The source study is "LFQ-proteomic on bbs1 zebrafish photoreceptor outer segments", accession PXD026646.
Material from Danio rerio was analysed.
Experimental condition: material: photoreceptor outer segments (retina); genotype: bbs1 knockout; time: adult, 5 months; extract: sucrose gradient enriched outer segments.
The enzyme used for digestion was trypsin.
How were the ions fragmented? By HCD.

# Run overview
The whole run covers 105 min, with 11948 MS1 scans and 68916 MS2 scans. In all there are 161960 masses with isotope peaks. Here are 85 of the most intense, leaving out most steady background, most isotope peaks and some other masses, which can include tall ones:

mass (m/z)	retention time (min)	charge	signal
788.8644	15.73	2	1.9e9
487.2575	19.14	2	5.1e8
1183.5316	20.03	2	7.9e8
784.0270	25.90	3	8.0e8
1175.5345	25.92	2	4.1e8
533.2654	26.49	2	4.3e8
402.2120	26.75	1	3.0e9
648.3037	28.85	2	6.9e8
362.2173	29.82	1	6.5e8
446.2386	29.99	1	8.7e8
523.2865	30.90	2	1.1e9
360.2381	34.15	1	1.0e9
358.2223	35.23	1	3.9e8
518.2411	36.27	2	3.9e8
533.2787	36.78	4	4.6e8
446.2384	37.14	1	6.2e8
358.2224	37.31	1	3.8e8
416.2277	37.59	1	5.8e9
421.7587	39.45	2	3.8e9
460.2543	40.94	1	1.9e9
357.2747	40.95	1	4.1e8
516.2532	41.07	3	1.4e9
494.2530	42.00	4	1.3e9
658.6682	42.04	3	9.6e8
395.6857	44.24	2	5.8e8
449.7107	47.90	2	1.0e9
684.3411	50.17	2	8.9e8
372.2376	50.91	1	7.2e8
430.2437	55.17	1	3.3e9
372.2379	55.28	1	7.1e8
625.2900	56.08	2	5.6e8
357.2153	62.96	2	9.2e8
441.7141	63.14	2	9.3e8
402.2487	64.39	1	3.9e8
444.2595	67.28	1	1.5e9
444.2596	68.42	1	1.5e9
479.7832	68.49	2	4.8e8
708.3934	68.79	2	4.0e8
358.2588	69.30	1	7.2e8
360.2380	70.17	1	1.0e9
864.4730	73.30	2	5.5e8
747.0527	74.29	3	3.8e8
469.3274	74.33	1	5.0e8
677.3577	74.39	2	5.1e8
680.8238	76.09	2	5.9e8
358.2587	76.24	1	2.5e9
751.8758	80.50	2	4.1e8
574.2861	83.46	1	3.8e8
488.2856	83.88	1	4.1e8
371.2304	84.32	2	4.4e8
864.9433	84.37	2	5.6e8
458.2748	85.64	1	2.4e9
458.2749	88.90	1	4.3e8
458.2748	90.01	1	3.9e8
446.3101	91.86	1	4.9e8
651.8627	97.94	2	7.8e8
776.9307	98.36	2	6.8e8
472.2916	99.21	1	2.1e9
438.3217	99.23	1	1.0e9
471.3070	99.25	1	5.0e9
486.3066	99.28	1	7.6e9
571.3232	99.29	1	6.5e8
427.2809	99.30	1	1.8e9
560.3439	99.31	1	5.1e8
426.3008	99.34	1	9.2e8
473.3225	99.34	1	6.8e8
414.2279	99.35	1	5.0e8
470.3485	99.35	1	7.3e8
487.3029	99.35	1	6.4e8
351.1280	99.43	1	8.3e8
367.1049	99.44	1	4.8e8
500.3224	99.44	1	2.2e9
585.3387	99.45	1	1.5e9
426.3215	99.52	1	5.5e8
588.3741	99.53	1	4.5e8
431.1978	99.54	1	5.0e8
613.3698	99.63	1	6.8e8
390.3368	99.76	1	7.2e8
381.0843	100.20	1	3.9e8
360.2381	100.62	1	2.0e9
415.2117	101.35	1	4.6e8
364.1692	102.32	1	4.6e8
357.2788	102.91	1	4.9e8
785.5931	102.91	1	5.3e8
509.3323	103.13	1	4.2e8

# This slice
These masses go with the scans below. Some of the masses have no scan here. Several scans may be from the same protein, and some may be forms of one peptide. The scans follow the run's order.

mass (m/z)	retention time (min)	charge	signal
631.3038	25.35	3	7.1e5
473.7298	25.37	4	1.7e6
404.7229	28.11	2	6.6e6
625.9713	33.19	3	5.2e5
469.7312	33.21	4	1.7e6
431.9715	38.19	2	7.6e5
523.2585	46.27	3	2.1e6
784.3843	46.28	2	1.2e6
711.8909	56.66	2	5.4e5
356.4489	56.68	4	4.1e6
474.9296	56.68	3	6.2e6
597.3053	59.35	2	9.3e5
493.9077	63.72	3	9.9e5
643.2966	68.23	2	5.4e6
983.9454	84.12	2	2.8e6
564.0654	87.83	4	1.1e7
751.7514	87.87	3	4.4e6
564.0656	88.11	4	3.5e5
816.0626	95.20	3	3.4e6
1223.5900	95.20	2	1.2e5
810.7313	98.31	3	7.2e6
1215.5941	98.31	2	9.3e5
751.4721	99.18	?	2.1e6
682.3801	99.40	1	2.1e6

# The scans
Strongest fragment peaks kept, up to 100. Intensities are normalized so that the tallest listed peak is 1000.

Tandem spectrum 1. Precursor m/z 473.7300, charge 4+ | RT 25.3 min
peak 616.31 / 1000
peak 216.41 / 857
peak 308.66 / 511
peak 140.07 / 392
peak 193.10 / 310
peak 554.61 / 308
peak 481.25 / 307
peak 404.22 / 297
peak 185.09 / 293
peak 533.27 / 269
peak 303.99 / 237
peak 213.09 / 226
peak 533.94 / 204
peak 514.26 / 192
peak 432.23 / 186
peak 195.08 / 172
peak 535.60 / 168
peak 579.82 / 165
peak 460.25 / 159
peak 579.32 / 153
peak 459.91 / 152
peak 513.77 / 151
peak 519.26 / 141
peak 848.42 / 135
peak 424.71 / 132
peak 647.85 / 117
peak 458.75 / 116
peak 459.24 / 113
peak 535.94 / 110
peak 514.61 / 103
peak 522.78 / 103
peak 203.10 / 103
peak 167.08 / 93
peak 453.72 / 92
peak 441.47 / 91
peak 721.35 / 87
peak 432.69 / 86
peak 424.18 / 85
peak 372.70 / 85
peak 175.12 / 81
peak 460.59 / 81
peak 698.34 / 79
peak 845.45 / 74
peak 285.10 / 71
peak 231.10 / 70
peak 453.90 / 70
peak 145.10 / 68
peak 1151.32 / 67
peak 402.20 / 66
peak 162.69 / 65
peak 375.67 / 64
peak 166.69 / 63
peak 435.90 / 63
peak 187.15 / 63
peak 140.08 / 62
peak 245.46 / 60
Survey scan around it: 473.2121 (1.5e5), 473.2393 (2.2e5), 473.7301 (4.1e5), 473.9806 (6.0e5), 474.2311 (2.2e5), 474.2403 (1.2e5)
Proposed peptide: ETGYM[Oxidation]HIQATKPDTAGR
Confidence in the match: 99%
Annotated peaks:
* 616.31 = y6
* 308.66 = y6^2+
* 554.61 = y15^3+
* 481.25 = y13^3+
* 404.22 = y4
* 213.09 = b2-H2O
* 514.26 = y10-NH3^2+
* 432.23 = y12^3+
* 535.60 = y14^3+
* 579.82 = y11^2+ M+1
* 579.32 = y11^2+
* 513.77 = y10-H2O^2+
* 519.26 = y5
* 647.85 = y12^2+
* 458.75 = y9^2+
* 522.78 = y10^2+
* 203.10 = a2
* 441.47 = y16^4+
* 721.35 = y13^2+
* 372.70 = y7^2+
* 175.12 = y1
* 845.45 = y8
* 285.10 = internal M[Oxidation]H
* 231.10 = b2

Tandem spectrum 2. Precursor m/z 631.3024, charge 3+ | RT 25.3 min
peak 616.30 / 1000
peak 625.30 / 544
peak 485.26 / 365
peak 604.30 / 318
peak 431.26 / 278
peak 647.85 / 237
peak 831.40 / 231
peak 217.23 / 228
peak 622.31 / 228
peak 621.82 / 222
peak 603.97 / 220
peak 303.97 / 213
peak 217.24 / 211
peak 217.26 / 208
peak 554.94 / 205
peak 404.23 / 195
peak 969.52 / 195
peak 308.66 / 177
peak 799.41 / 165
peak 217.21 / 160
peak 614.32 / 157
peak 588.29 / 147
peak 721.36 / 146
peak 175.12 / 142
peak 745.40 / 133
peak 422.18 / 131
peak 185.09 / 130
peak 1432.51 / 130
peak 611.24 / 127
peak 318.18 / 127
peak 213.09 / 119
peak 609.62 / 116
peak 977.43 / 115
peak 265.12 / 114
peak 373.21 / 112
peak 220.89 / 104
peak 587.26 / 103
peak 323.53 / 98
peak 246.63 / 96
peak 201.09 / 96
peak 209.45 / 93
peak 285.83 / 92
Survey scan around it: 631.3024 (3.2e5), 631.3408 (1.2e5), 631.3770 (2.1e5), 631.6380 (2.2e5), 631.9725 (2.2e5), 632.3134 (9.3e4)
The same neutral mass as scan 1, in a different charge state and at about the same time. Recurring here: that scan's y1, y4, y6, y6^2+, y12^2+ and y13^2+.
Proposed peptide: ETGYM[Oxidation]HIQATKPDTAGR
Confidence in the match: 90%
Annotated peaks:
* 616.30 = y6
* 625.30 = precursor-H2O^3+
* 647.85 = y12^2+
* 831.40 = y15^2+
* 404.23 = y4
* 308.66 = y6^2+
* 799.41 = y15-CH4SO^2+
* 588.29 = y16^3+
* 721.36 = y13^2+
* 175.12 = y1
* 213.09 = b2-H2O

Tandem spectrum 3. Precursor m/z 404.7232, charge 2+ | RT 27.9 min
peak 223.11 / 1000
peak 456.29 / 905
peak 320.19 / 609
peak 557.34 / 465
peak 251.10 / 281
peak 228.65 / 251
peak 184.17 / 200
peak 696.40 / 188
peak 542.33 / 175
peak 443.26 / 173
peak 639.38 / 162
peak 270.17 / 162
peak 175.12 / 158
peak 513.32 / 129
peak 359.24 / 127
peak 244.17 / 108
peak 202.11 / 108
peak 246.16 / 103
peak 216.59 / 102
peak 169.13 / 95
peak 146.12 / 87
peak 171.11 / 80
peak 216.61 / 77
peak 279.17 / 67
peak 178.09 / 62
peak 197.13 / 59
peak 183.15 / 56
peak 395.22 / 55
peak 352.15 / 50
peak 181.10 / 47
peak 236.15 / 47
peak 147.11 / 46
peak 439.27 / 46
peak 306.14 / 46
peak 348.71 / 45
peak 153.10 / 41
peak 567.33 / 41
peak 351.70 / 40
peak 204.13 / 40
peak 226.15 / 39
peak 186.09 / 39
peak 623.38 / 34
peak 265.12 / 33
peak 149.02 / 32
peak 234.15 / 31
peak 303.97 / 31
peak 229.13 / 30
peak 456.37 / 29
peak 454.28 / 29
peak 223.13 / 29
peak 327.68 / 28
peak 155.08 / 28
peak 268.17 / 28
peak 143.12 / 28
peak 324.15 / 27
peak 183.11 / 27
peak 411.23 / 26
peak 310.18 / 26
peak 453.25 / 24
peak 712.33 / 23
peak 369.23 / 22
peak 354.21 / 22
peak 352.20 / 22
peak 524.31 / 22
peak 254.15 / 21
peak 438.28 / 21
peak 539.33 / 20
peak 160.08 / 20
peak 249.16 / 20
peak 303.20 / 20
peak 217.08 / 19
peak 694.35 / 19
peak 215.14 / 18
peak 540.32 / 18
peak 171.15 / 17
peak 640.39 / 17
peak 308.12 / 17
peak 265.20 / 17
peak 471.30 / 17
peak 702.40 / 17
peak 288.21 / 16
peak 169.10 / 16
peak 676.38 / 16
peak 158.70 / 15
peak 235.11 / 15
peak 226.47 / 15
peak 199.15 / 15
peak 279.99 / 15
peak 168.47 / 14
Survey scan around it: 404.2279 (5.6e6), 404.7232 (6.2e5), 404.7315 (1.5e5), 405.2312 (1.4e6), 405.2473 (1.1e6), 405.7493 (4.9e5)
Proposed peptide: SYTPIAR selected as M+1
Confidence in the match: 98%
Annotated peaks:
* 223.11 = a2
* 456.29 = y4
* 557.34 = y5
* 251.10 = b2
* 228.65 = y4^2+
* 270.17 = y5-H2O^2+
* 175.12 = y1
* 359.24 = y3
* 246.16 = y2
* 279.17 = y5^2+
* 395.22 = precursor-H2O^2+
* 352.15 = b3
* 439.27 = y4-NH3
* 351.70 = y6-H2O^2+
* 265.12 = internal YT
* 229.13 = y2-NH3
* 352.20 = y6-NH3^2+
* 438.28 = y4-H2O
* 539.33 = y5-H2O

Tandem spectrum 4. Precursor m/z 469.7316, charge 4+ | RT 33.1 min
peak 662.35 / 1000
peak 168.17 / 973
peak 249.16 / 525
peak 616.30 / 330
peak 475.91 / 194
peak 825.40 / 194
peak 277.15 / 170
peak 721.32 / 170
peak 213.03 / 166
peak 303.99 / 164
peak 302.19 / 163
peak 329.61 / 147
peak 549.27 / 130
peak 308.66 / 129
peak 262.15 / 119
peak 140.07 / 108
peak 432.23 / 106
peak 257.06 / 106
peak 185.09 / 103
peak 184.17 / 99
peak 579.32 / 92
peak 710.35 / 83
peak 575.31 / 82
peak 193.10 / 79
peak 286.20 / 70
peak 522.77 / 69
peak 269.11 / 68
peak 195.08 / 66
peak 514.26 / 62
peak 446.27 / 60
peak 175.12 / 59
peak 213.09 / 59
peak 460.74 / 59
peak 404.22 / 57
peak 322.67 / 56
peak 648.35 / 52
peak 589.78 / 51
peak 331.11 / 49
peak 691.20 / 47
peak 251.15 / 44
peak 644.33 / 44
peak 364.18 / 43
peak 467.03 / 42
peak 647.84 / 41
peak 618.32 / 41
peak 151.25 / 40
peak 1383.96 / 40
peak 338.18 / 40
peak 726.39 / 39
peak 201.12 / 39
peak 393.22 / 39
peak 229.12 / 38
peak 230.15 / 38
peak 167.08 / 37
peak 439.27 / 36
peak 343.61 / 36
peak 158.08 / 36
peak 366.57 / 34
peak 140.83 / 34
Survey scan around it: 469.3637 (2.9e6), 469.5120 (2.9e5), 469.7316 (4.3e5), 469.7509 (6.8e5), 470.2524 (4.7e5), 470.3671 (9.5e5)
Compared with scan 2, this peptide measures about 15.99 Da lighter. Shared peaks include that scan's y1, y4, y6, y6^2+ and y12^2+.
Proposed peptide: ETGYMHIQATKPDTAGR
Confidence in the match: 99%
Annotated peaks:
* 616.30 = y6
* 475.91 = y13^3+
* 549.27 = y15^3+
* 308.66 = y6^2+
* 432.23 = y12^3+
* 579.32 = y11^2+
* 522.77 = y10^2+
* 514.26 = y10-NH3^2+
* 175.12 = y1
* 213.09 = b2-H2O
* 404.22 = y4
* 364.18 = y7-NH3^2+
* 647.84 = y12^2+
* 726.39 = y7-H2O

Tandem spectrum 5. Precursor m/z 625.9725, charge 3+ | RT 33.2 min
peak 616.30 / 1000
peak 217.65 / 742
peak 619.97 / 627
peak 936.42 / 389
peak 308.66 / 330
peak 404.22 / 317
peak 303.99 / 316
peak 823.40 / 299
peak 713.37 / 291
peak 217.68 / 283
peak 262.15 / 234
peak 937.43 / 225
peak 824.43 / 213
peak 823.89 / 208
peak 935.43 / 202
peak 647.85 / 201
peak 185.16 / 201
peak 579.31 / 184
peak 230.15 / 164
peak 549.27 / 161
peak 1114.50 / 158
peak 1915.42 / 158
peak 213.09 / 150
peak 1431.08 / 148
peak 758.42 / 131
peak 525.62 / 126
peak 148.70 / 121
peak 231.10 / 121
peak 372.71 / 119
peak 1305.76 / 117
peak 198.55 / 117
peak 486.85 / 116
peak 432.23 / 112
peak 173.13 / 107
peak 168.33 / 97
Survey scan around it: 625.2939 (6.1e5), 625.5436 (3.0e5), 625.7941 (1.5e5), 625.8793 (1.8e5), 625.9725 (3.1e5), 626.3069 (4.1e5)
Same neutral mass as scan 4, in a different charge state and at about the same time. The peaks in common include scan 4's y4, y6, y6^2+, y11^2+ and y12^2+.
Proposed peptide: ETGYMHIQATKPDTAGR
Confidence in the match: 90%
Annotated peaks:
* 616.30 = y6
* 619.97 = precursor-H2O^3+
* 308.66 = y6^2+
* 404.22 = y4
* 823.40 = y15^2+
* 713.37 = y13^2+
* 647.85 = y12^2+
* 579.31 = y11^2+
* 230.15 = internal TK
* 1114.50 = b10-H2O
* 213.09 = b2-H2O
* 231.10 = b2
* 372.71 = y7^2+

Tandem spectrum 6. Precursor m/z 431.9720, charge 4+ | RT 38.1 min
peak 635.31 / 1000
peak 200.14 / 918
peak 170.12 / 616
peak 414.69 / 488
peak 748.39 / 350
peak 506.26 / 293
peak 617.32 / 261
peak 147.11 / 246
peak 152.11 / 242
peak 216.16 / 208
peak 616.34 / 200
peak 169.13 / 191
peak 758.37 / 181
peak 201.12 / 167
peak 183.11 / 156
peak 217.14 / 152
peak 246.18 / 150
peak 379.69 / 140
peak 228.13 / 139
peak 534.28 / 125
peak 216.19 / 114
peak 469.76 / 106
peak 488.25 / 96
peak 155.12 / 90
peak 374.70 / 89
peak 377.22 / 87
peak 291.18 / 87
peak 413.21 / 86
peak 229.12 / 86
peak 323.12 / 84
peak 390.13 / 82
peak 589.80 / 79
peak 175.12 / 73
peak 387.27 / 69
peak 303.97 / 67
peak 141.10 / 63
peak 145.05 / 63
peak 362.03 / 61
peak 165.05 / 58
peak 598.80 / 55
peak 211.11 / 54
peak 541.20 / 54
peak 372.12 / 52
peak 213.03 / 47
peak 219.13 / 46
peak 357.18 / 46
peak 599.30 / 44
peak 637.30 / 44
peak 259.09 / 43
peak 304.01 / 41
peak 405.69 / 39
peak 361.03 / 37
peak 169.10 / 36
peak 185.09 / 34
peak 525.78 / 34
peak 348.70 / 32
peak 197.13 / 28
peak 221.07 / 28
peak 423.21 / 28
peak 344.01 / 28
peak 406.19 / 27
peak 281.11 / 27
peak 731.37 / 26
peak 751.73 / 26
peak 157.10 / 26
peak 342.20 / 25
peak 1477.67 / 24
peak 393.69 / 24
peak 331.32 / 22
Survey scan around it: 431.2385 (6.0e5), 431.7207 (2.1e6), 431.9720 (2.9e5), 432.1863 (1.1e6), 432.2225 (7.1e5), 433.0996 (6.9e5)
Proposed peptide: VETTPEEIEDLHRR selected as M+1
Confidence in the match: 99%
Annotated peaks:
* 201.12 = a2
* 534.28 = y8^2+
* 469.76 = y7^2+
* 291.18 = y4^2+
* 229.12 = b2
* 589.80 = y9-H2O^2+
* 175.12 = y1
* 598.80 = y9^2+
* 211.11 = b2-H2O
* 348.70 = y5^2+

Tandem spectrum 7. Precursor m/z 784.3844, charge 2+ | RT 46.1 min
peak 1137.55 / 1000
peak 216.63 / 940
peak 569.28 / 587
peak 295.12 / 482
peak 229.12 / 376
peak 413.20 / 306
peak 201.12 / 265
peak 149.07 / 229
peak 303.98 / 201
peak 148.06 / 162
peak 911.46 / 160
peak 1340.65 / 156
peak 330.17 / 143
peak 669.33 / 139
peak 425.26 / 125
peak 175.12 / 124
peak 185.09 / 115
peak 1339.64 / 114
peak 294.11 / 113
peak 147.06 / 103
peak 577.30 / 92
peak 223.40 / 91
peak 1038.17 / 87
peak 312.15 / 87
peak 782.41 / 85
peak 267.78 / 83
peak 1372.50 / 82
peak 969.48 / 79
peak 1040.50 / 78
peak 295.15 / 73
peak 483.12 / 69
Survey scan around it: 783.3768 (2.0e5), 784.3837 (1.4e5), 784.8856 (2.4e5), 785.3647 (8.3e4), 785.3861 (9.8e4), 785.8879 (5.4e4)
Proposed peptide: VETTPEEIEDLHR
Confidence in the match: 99%
Annotated peaks:
* 1137.55 = y9
* 569.28 = y9^2+
* 229.12 = b2
* 413.20 = b4-H2O
* 201.12 = a2
* 911.46 = y7
* 1340.65 = y11 M+1
* 330.17 = b3
* 669.33 = y5
* 425.26 = y3
* 175.12 = y1
* 1339.64 = y11
* 312.15 = b3-H2O
* 782.41 = y6
* 1040.50 = y8
* 295.15 = y2-NH3

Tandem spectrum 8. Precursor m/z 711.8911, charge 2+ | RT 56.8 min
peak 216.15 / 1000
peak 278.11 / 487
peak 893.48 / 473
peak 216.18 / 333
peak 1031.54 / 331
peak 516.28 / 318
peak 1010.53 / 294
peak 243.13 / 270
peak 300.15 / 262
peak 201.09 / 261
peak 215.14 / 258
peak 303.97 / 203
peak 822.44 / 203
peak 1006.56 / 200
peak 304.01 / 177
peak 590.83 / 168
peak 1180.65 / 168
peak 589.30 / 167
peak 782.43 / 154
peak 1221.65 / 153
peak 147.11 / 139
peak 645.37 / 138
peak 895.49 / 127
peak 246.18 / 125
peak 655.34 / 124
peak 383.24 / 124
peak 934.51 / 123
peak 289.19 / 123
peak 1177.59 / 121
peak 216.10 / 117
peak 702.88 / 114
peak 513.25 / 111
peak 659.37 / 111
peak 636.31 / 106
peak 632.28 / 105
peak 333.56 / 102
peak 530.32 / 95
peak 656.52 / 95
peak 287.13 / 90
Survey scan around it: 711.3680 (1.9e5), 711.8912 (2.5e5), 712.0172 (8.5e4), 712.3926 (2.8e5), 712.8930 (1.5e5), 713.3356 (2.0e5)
Proposed peptide: IEGIDIHYVHVK
Confidence in the match: 99%
Annotated peaks:
* 1010.53 = y8
* 243.13 = b2
* 300.15 = b3
* 215.14 = a2
* 590.83 = y10^2+
* 1180.65 = y10
* 589.30 = b10^2+
* 782.43 = y6
* 147.11 = y1
* 645.37 = y5
* 246.18 = y2
* 655.34 = y11^2+
* 383.24 = y3
* 1177.59 = b10
* 702.88 = precursor-H2O^2+

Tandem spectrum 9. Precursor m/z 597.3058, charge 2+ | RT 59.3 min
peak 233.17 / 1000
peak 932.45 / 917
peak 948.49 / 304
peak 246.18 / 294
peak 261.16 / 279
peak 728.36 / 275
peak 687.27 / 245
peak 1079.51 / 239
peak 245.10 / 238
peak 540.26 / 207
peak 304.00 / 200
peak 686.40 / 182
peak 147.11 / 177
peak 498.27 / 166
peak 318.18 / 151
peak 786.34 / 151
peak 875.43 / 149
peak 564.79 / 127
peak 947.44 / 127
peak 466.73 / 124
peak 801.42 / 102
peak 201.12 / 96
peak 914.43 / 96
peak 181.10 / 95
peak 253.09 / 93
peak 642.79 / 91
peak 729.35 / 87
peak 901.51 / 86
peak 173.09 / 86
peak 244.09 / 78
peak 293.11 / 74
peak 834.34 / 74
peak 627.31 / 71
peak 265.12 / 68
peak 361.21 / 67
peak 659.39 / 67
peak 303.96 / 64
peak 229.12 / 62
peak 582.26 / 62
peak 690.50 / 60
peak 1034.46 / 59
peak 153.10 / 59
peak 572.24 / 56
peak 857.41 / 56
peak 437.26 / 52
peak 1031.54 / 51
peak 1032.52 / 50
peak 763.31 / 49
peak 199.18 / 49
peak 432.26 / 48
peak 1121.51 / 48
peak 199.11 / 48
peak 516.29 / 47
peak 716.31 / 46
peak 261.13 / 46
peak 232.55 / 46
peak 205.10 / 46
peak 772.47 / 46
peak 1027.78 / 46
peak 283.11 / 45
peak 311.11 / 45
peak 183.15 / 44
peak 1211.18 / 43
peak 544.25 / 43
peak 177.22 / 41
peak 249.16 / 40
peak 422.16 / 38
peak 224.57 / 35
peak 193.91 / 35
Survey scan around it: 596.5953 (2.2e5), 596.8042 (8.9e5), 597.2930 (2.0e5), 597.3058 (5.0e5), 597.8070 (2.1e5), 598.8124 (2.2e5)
Proposed peptide: LFGFTEHDVK selected as M+1
Confidence in the match: 99%
Annotated peaks:
* 233.17 = a2
* 932.45 = y8
* 246.18 = y2
* 261.16 = b2
* 728.36 = y6
* 1079.51 = y9
* 540.26 = y9^2+
* 147.11 = y1
* 498.27 = y4
* 318.18 = b3
* 875.43 = y7
* 947.44 = b8
* 466.73 = y8^2+
* 914.43 = y8-H2O
* 253.09 = internal HD
* 627.31 = y5
* 361.21 = y3
* 857.41 = y7-H2O
* 205.10 = internal FG

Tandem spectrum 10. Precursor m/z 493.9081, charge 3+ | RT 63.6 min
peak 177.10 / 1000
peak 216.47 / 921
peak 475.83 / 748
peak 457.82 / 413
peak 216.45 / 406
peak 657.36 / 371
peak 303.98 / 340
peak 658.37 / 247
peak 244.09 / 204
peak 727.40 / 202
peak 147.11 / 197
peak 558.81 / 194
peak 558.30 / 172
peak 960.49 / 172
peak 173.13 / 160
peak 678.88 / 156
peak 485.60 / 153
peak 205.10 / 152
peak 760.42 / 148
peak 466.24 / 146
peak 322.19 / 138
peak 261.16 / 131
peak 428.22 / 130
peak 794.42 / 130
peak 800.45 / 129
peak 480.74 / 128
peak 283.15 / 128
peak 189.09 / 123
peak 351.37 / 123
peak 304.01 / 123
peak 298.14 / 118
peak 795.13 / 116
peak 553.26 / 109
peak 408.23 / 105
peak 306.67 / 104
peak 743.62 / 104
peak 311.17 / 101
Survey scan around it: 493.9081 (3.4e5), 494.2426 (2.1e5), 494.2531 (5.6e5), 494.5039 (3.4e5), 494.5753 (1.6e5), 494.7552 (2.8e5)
Proposed peptide: GFDTVC[Carbamidomethyl]AAHIFNK
Confidence in the match: 99%
Annotated peaks:
* 177.10 = a2
* 658.37 = y5
* 147.11 = y1
* 960.49 = y8
* 205.10 = b2
* 322.19 = internal AHI
* 261.16 = y2
* 800.45 = y7
* 480.74 = y8^2+
* 408.23 = y3

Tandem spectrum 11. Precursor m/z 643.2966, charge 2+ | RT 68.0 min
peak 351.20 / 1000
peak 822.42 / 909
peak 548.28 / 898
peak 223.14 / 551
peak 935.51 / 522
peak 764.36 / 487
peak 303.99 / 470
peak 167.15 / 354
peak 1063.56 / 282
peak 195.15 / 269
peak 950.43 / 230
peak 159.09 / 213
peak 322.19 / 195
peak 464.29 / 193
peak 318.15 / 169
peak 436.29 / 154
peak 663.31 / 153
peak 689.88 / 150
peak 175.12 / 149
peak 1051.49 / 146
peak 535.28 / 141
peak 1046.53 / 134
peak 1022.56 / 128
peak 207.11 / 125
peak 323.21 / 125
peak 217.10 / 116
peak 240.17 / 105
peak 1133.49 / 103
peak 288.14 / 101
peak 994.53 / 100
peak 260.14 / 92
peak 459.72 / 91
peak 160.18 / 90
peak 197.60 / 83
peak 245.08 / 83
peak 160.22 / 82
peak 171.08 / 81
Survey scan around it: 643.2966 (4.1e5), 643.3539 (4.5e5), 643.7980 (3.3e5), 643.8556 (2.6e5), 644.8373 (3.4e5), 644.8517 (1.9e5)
Proposed peptide: FSTWTDPEFR
Confidence in the match: 99%
Annotated peaks:
* 548.28 = y4
* 764.36 = y6
* 950.43 = y7
* 159.09 = immonium W
* 322.19 = y2
* 318.15 = b3-H2O
* 663.31 = y5
* 175.12 = y1
* 1051.49 = y8
* 207.11 = a2
* 217.10 = b2-H2O

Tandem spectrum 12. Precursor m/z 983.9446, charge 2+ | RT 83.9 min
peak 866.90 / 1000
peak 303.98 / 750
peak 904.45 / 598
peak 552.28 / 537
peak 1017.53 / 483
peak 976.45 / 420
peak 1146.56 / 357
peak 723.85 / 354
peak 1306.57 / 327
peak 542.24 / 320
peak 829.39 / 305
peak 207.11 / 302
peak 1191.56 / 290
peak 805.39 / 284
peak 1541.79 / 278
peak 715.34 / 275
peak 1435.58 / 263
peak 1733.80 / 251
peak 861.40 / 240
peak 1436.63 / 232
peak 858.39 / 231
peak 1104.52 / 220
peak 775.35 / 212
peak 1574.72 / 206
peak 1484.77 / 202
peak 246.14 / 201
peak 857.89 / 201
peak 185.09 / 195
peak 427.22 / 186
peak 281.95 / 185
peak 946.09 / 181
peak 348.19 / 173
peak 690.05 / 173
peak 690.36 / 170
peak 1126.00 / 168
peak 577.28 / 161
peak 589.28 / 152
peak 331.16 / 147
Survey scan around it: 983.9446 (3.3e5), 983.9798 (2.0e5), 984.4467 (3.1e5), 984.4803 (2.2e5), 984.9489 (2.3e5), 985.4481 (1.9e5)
Proposed peptide: SFPSLEDSQFNYGFNSK
Confidence in the match: 99%
Annotated peaks:
* 866.90 = y15^2+
* 552.28 = y5
* 976.45 = y8
* 1306.57 = y11
* 542.24 = internal PSLED
* 829.39 = y7
* 207.11 = a2
* 1191.56 = y10
* 715.34 = y6
* 858.39 = y15-NH3^2+
* 1104.52 = y9
* 857.89 = y15-H2O^2+
* 427.22 = internal PSLE
* 348.19 = y3
* 331.16 = y3-NH3

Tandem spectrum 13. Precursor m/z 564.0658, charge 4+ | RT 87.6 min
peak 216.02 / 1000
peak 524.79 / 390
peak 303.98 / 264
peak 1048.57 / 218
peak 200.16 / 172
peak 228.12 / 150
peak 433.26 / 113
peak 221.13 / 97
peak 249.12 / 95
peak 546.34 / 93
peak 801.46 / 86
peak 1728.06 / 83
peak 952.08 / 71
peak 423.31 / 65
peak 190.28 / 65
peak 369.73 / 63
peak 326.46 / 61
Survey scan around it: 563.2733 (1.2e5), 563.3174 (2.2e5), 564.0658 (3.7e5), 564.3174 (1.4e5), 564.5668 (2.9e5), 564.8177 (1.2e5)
Proposed peptide: LPVHVPTGVASFPNELLHTPK
Confidence in the match: 60%
Lower-ranked matches: anything else - 40%
Annotated peaks:
* 524.79 = y9^2+
* 1048.57 = y9
* 433.26 = internal PVHV
* 546.34 = b5
* 801.46 = b8

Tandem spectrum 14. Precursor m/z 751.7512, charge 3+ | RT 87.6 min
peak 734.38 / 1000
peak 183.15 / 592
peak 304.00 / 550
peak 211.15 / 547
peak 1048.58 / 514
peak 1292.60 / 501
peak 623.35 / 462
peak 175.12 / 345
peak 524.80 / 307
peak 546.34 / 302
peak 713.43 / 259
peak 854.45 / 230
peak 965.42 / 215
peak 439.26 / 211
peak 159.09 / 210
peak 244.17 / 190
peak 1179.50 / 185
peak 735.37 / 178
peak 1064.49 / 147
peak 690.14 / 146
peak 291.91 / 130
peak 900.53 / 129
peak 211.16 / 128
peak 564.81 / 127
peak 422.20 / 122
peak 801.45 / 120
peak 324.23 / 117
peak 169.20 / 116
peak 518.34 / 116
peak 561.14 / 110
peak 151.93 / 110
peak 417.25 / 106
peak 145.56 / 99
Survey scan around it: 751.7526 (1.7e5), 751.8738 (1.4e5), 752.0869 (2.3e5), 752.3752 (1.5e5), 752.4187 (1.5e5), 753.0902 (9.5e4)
Proposed peptide: LPVHVPTGVASFPNELLHTPK
Confidence in the match: 90%
Annotated peaks:
* 183.15 = a2
* 211.15 = b2
* 1048.58 = y9
* 524.80 = y9^2+
* 546.34 = b5
* 854.45 = y16^2+
* 244.17 = y2
* 900.53 = b9
* 801.45 = b8

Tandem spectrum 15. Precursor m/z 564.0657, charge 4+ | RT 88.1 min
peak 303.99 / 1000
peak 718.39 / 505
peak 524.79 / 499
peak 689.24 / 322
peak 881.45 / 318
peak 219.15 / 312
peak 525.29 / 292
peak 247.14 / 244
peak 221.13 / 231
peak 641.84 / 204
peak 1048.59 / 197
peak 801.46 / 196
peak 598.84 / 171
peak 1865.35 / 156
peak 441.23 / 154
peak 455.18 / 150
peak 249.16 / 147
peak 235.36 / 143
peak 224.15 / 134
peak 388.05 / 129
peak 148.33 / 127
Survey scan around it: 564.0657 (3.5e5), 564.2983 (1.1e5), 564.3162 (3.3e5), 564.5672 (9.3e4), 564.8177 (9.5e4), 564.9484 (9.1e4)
Same neutral mass as scan 14, in a different charge state and at about the same time. Shared peaks include scan 14's b8, y9 and y9^2+.
Proposed peptide: LPVHVPTGVASFPNELLHTPK
Confidence in the match: 60%
Lower-ranked matches: anything else - 40%
Annotated peaks:
* 718.39 = y13-NH3^2+
* 524.79 = y9^2+
* 641.84 = y11^2+
* 1048.59 = y9
* 801.46 = b8

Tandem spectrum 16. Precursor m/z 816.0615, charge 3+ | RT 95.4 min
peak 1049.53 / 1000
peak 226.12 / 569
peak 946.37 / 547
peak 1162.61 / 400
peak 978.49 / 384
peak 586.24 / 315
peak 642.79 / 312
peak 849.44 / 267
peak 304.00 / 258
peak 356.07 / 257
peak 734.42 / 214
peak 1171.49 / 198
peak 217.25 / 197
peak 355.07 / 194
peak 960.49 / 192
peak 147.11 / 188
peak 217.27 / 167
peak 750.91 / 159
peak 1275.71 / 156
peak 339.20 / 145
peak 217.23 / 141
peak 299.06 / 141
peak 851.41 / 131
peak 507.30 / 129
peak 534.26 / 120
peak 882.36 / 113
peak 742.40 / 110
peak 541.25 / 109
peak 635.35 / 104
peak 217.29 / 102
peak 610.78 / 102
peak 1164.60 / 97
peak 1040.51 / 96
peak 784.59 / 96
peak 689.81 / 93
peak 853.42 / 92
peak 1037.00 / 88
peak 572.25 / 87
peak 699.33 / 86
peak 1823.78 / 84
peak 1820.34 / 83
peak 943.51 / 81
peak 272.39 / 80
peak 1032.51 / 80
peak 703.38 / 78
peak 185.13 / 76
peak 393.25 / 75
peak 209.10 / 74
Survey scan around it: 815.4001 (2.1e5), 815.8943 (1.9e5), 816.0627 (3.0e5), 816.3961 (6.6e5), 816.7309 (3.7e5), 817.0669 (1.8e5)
Proposed peptide: GGHFAAM[Oxidation]EEPQLLAEDVQNFVK
Confidence in the match: 99%
Annotated peaks:
* 1049.53 = y9
* 226.12 = internal PQ
* 946.37 = b9
* 1162.61 = y10
* 978.49 = y8
* 586.24 = b11^2+
* 642.79 = b12^2+
* 849.44 = y7
* 734.42 = y6
* 1171.49 = b11
* 960.49 = y8-H2O
* 147.11 = y1
* 750.91 = y13^2+
* 1275.71 = y11
* 339.20 = internal PQL
* 507.30 = y4
* 742.40 = y13-NH3^2+
* 541.25 = b6
* 635.35 = y5
* 699.33 = b13^2+
* 1032.51 = y9-NH3
* 185.13 = internal LA
* 393.25 = y3

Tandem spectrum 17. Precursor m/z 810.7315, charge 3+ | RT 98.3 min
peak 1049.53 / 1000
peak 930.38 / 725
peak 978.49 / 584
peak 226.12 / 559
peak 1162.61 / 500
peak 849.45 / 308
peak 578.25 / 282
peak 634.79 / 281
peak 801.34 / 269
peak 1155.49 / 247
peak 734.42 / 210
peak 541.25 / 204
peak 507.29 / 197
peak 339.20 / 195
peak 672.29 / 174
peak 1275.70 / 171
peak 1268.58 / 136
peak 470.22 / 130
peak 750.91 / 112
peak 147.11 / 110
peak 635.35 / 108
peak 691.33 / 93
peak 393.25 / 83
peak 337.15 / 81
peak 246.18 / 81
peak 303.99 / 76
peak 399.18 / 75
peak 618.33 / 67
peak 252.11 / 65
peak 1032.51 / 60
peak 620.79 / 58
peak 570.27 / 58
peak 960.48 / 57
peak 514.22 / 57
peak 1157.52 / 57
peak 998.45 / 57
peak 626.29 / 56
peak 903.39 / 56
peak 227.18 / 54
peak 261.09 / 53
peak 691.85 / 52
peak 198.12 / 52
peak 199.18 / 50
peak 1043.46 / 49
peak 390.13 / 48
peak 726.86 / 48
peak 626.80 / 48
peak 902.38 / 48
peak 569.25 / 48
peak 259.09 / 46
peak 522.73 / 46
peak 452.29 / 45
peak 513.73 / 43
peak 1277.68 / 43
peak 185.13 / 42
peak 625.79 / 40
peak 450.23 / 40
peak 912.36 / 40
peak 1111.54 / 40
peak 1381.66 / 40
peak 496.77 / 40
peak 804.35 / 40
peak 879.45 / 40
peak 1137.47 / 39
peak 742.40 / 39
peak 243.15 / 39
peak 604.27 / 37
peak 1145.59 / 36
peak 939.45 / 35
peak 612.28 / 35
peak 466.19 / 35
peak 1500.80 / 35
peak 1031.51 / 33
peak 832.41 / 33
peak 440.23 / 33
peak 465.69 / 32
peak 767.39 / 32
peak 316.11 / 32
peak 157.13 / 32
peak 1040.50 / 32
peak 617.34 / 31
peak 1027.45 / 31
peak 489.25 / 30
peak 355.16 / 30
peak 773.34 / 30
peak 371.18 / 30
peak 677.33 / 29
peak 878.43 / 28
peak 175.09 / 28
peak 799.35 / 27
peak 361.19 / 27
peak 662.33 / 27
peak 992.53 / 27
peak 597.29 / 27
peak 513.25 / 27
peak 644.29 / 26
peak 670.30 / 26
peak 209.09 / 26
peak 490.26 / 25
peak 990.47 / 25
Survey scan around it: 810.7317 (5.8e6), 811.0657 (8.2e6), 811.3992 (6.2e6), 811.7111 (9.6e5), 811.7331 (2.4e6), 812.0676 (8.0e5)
Compared with scan 16, the neutral mass is about 15.99 Da lighter. Shared peaks include that scan's y5, y6, y7, y8, y9, y10, y11 and y13^2+. Moved by the same mass, divided by the ion's charge: scan 16's b9 to 930.38, b11 to 1155.49, b11^2+ to 578.25, b12^2+ to 634.79, b13^2+ to 691.33.
Proposed peptide: GGHFAAMEEPQLLAEDVQNFVK
Confidence in the match: 99%
Annotated peaks:
* 1049.53 = y9
* 930.38 = b9
* 978.49 = y8
* 226.12 = internal PQ
* 1162.61 = y10
* 849.45 = y7
* 578.25 = b11^2+
* 634.79 = b12^2+
* 801.34 = b8
* 1155.49 = b11
* 734.42 = y6
* 541.25 = b6
* 507.29 = y4
* 339.20 = internal PQL
* 672.29 = b7
* 1275.70 = y11
* 1268.58 = b12
* 470.22 = b5
* 750.91 = y13^2+
* 147.11 = y1
* 635.35 = y5
* 691.33 = b13^2+
* 393.25 = y3
* 337.15 = internal EPQ-H2O
* 246.18 = y2
* 399.18 = b4
* 618.33 = y5-NH3
* 252.11 = b3
* 1032.51 = y9-NH3
* 960.48 = y8-H2O
* 514.22 = b10^2+
* 626.29 = b12-H2O^2+ M+1
* 227.18 = internal LL
* 261.09 = internal ME
* 198.12 = internal PQ-CO
* 199.18 = internal LL-CO
* 390.13 = internal MEE
* 726.86 = b14^2+
* 902.38 = a9
* 569.25 = b11-H2O^2+
* 259.09 = internal EE
* 452.29 = internal PQLL
* 185.13 = internal LA
* 625.79 = b12-H2O^2+
* 912.36 = b9-H2O
* 1381.66 = b13
* 742.40 = y13-NH3^2+
* 1145.59 = y10-NH3
* 466.19 = b9^2+ M+1
* 1500.80 = y13
* 465.69 = b9^2+
* 316.11 = internal AED
* 157.13 = internal LA-CO
* 489.25 = internal VQNF
* 355.16 = internal EPQ
* 773.34 = a8
* 371.18 = a4
* 361.19 = internal NFV
* 513.25 = a6
* 644.29 = a7

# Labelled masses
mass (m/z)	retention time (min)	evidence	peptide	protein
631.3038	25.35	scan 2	ETGYM[Oxidation]HIQATKPDTAGR	ephx1
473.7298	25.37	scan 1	ETGYM[Oxidation]HIQATKPDTAGR	ephx1
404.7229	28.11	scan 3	SYTPIAR selected as M+1	ephx1
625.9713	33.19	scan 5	ETGYMHIQATKPDTAGR	ephx1
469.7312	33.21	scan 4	ETGYMHIQATKPDTAGR	ephx1
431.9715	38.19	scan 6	VETTPEEIEDLHRR selected as M+1	ephx1
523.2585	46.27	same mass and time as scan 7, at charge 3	VETTPEEIEDLHR	ephx1
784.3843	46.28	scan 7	VETTPEEIEDLHR	ephx1
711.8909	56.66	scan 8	IEGIDIHYVHVK	ephx1
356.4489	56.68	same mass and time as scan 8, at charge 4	IEGIDIHYVHVK	ephx1
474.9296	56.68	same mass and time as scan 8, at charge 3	IEGIDIHYVHVK	ephx1
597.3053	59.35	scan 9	LFGFTEHDVK selected as M+1	ephx1
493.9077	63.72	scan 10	GFDTVC[Carbamidomethyl]AAHIFNK	ephx1
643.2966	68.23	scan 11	FSTWTDPEFR	ephx1
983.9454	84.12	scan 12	SFPSLEDSQFNYGFNSK	ephx1
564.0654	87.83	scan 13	LPVHVPTGVASFPNELLHTPK (uncertain)	ephx1, if the peptide is right
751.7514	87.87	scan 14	LPVHVPTGVASFPNELLHTPK	ephx1
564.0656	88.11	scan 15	LPVHVPTGVASFPNELLHTPK (uncertain)	ephx1, if the peptide is right
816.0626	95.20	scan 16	GGHFAAM[Oxidation]EEPQLLAEDVQNFVK	ephx1
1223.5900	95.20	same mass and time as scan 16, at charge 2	GGHFAAM[Oxidation]EEPQLLAEDVQNFVK	ephx1
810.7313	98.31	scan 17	GGHFAAMEEPQLLAEDVQNFVK	ephx1
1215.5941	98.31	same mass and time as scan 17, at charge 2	GGHFAAMEEPQLLAEDVQNFVK	ephx1
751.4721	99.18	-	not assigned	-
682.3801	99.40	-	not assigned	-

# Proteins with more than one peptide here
- Scans 1, 2, 3, 4, 5, 6, 7, 8, 9, 10, 11, 12, 14, 16 and 17: 11 peptides of Epoxide hydrolase (ephx1, Q7ZVB4). These scans cover residues 53-66, 72-88, 120-131, 195-207, 270-279, 295-311, 328-337, 388-408 and 420-448 of its 456 residues. Scans 13 and 15 may belong here too.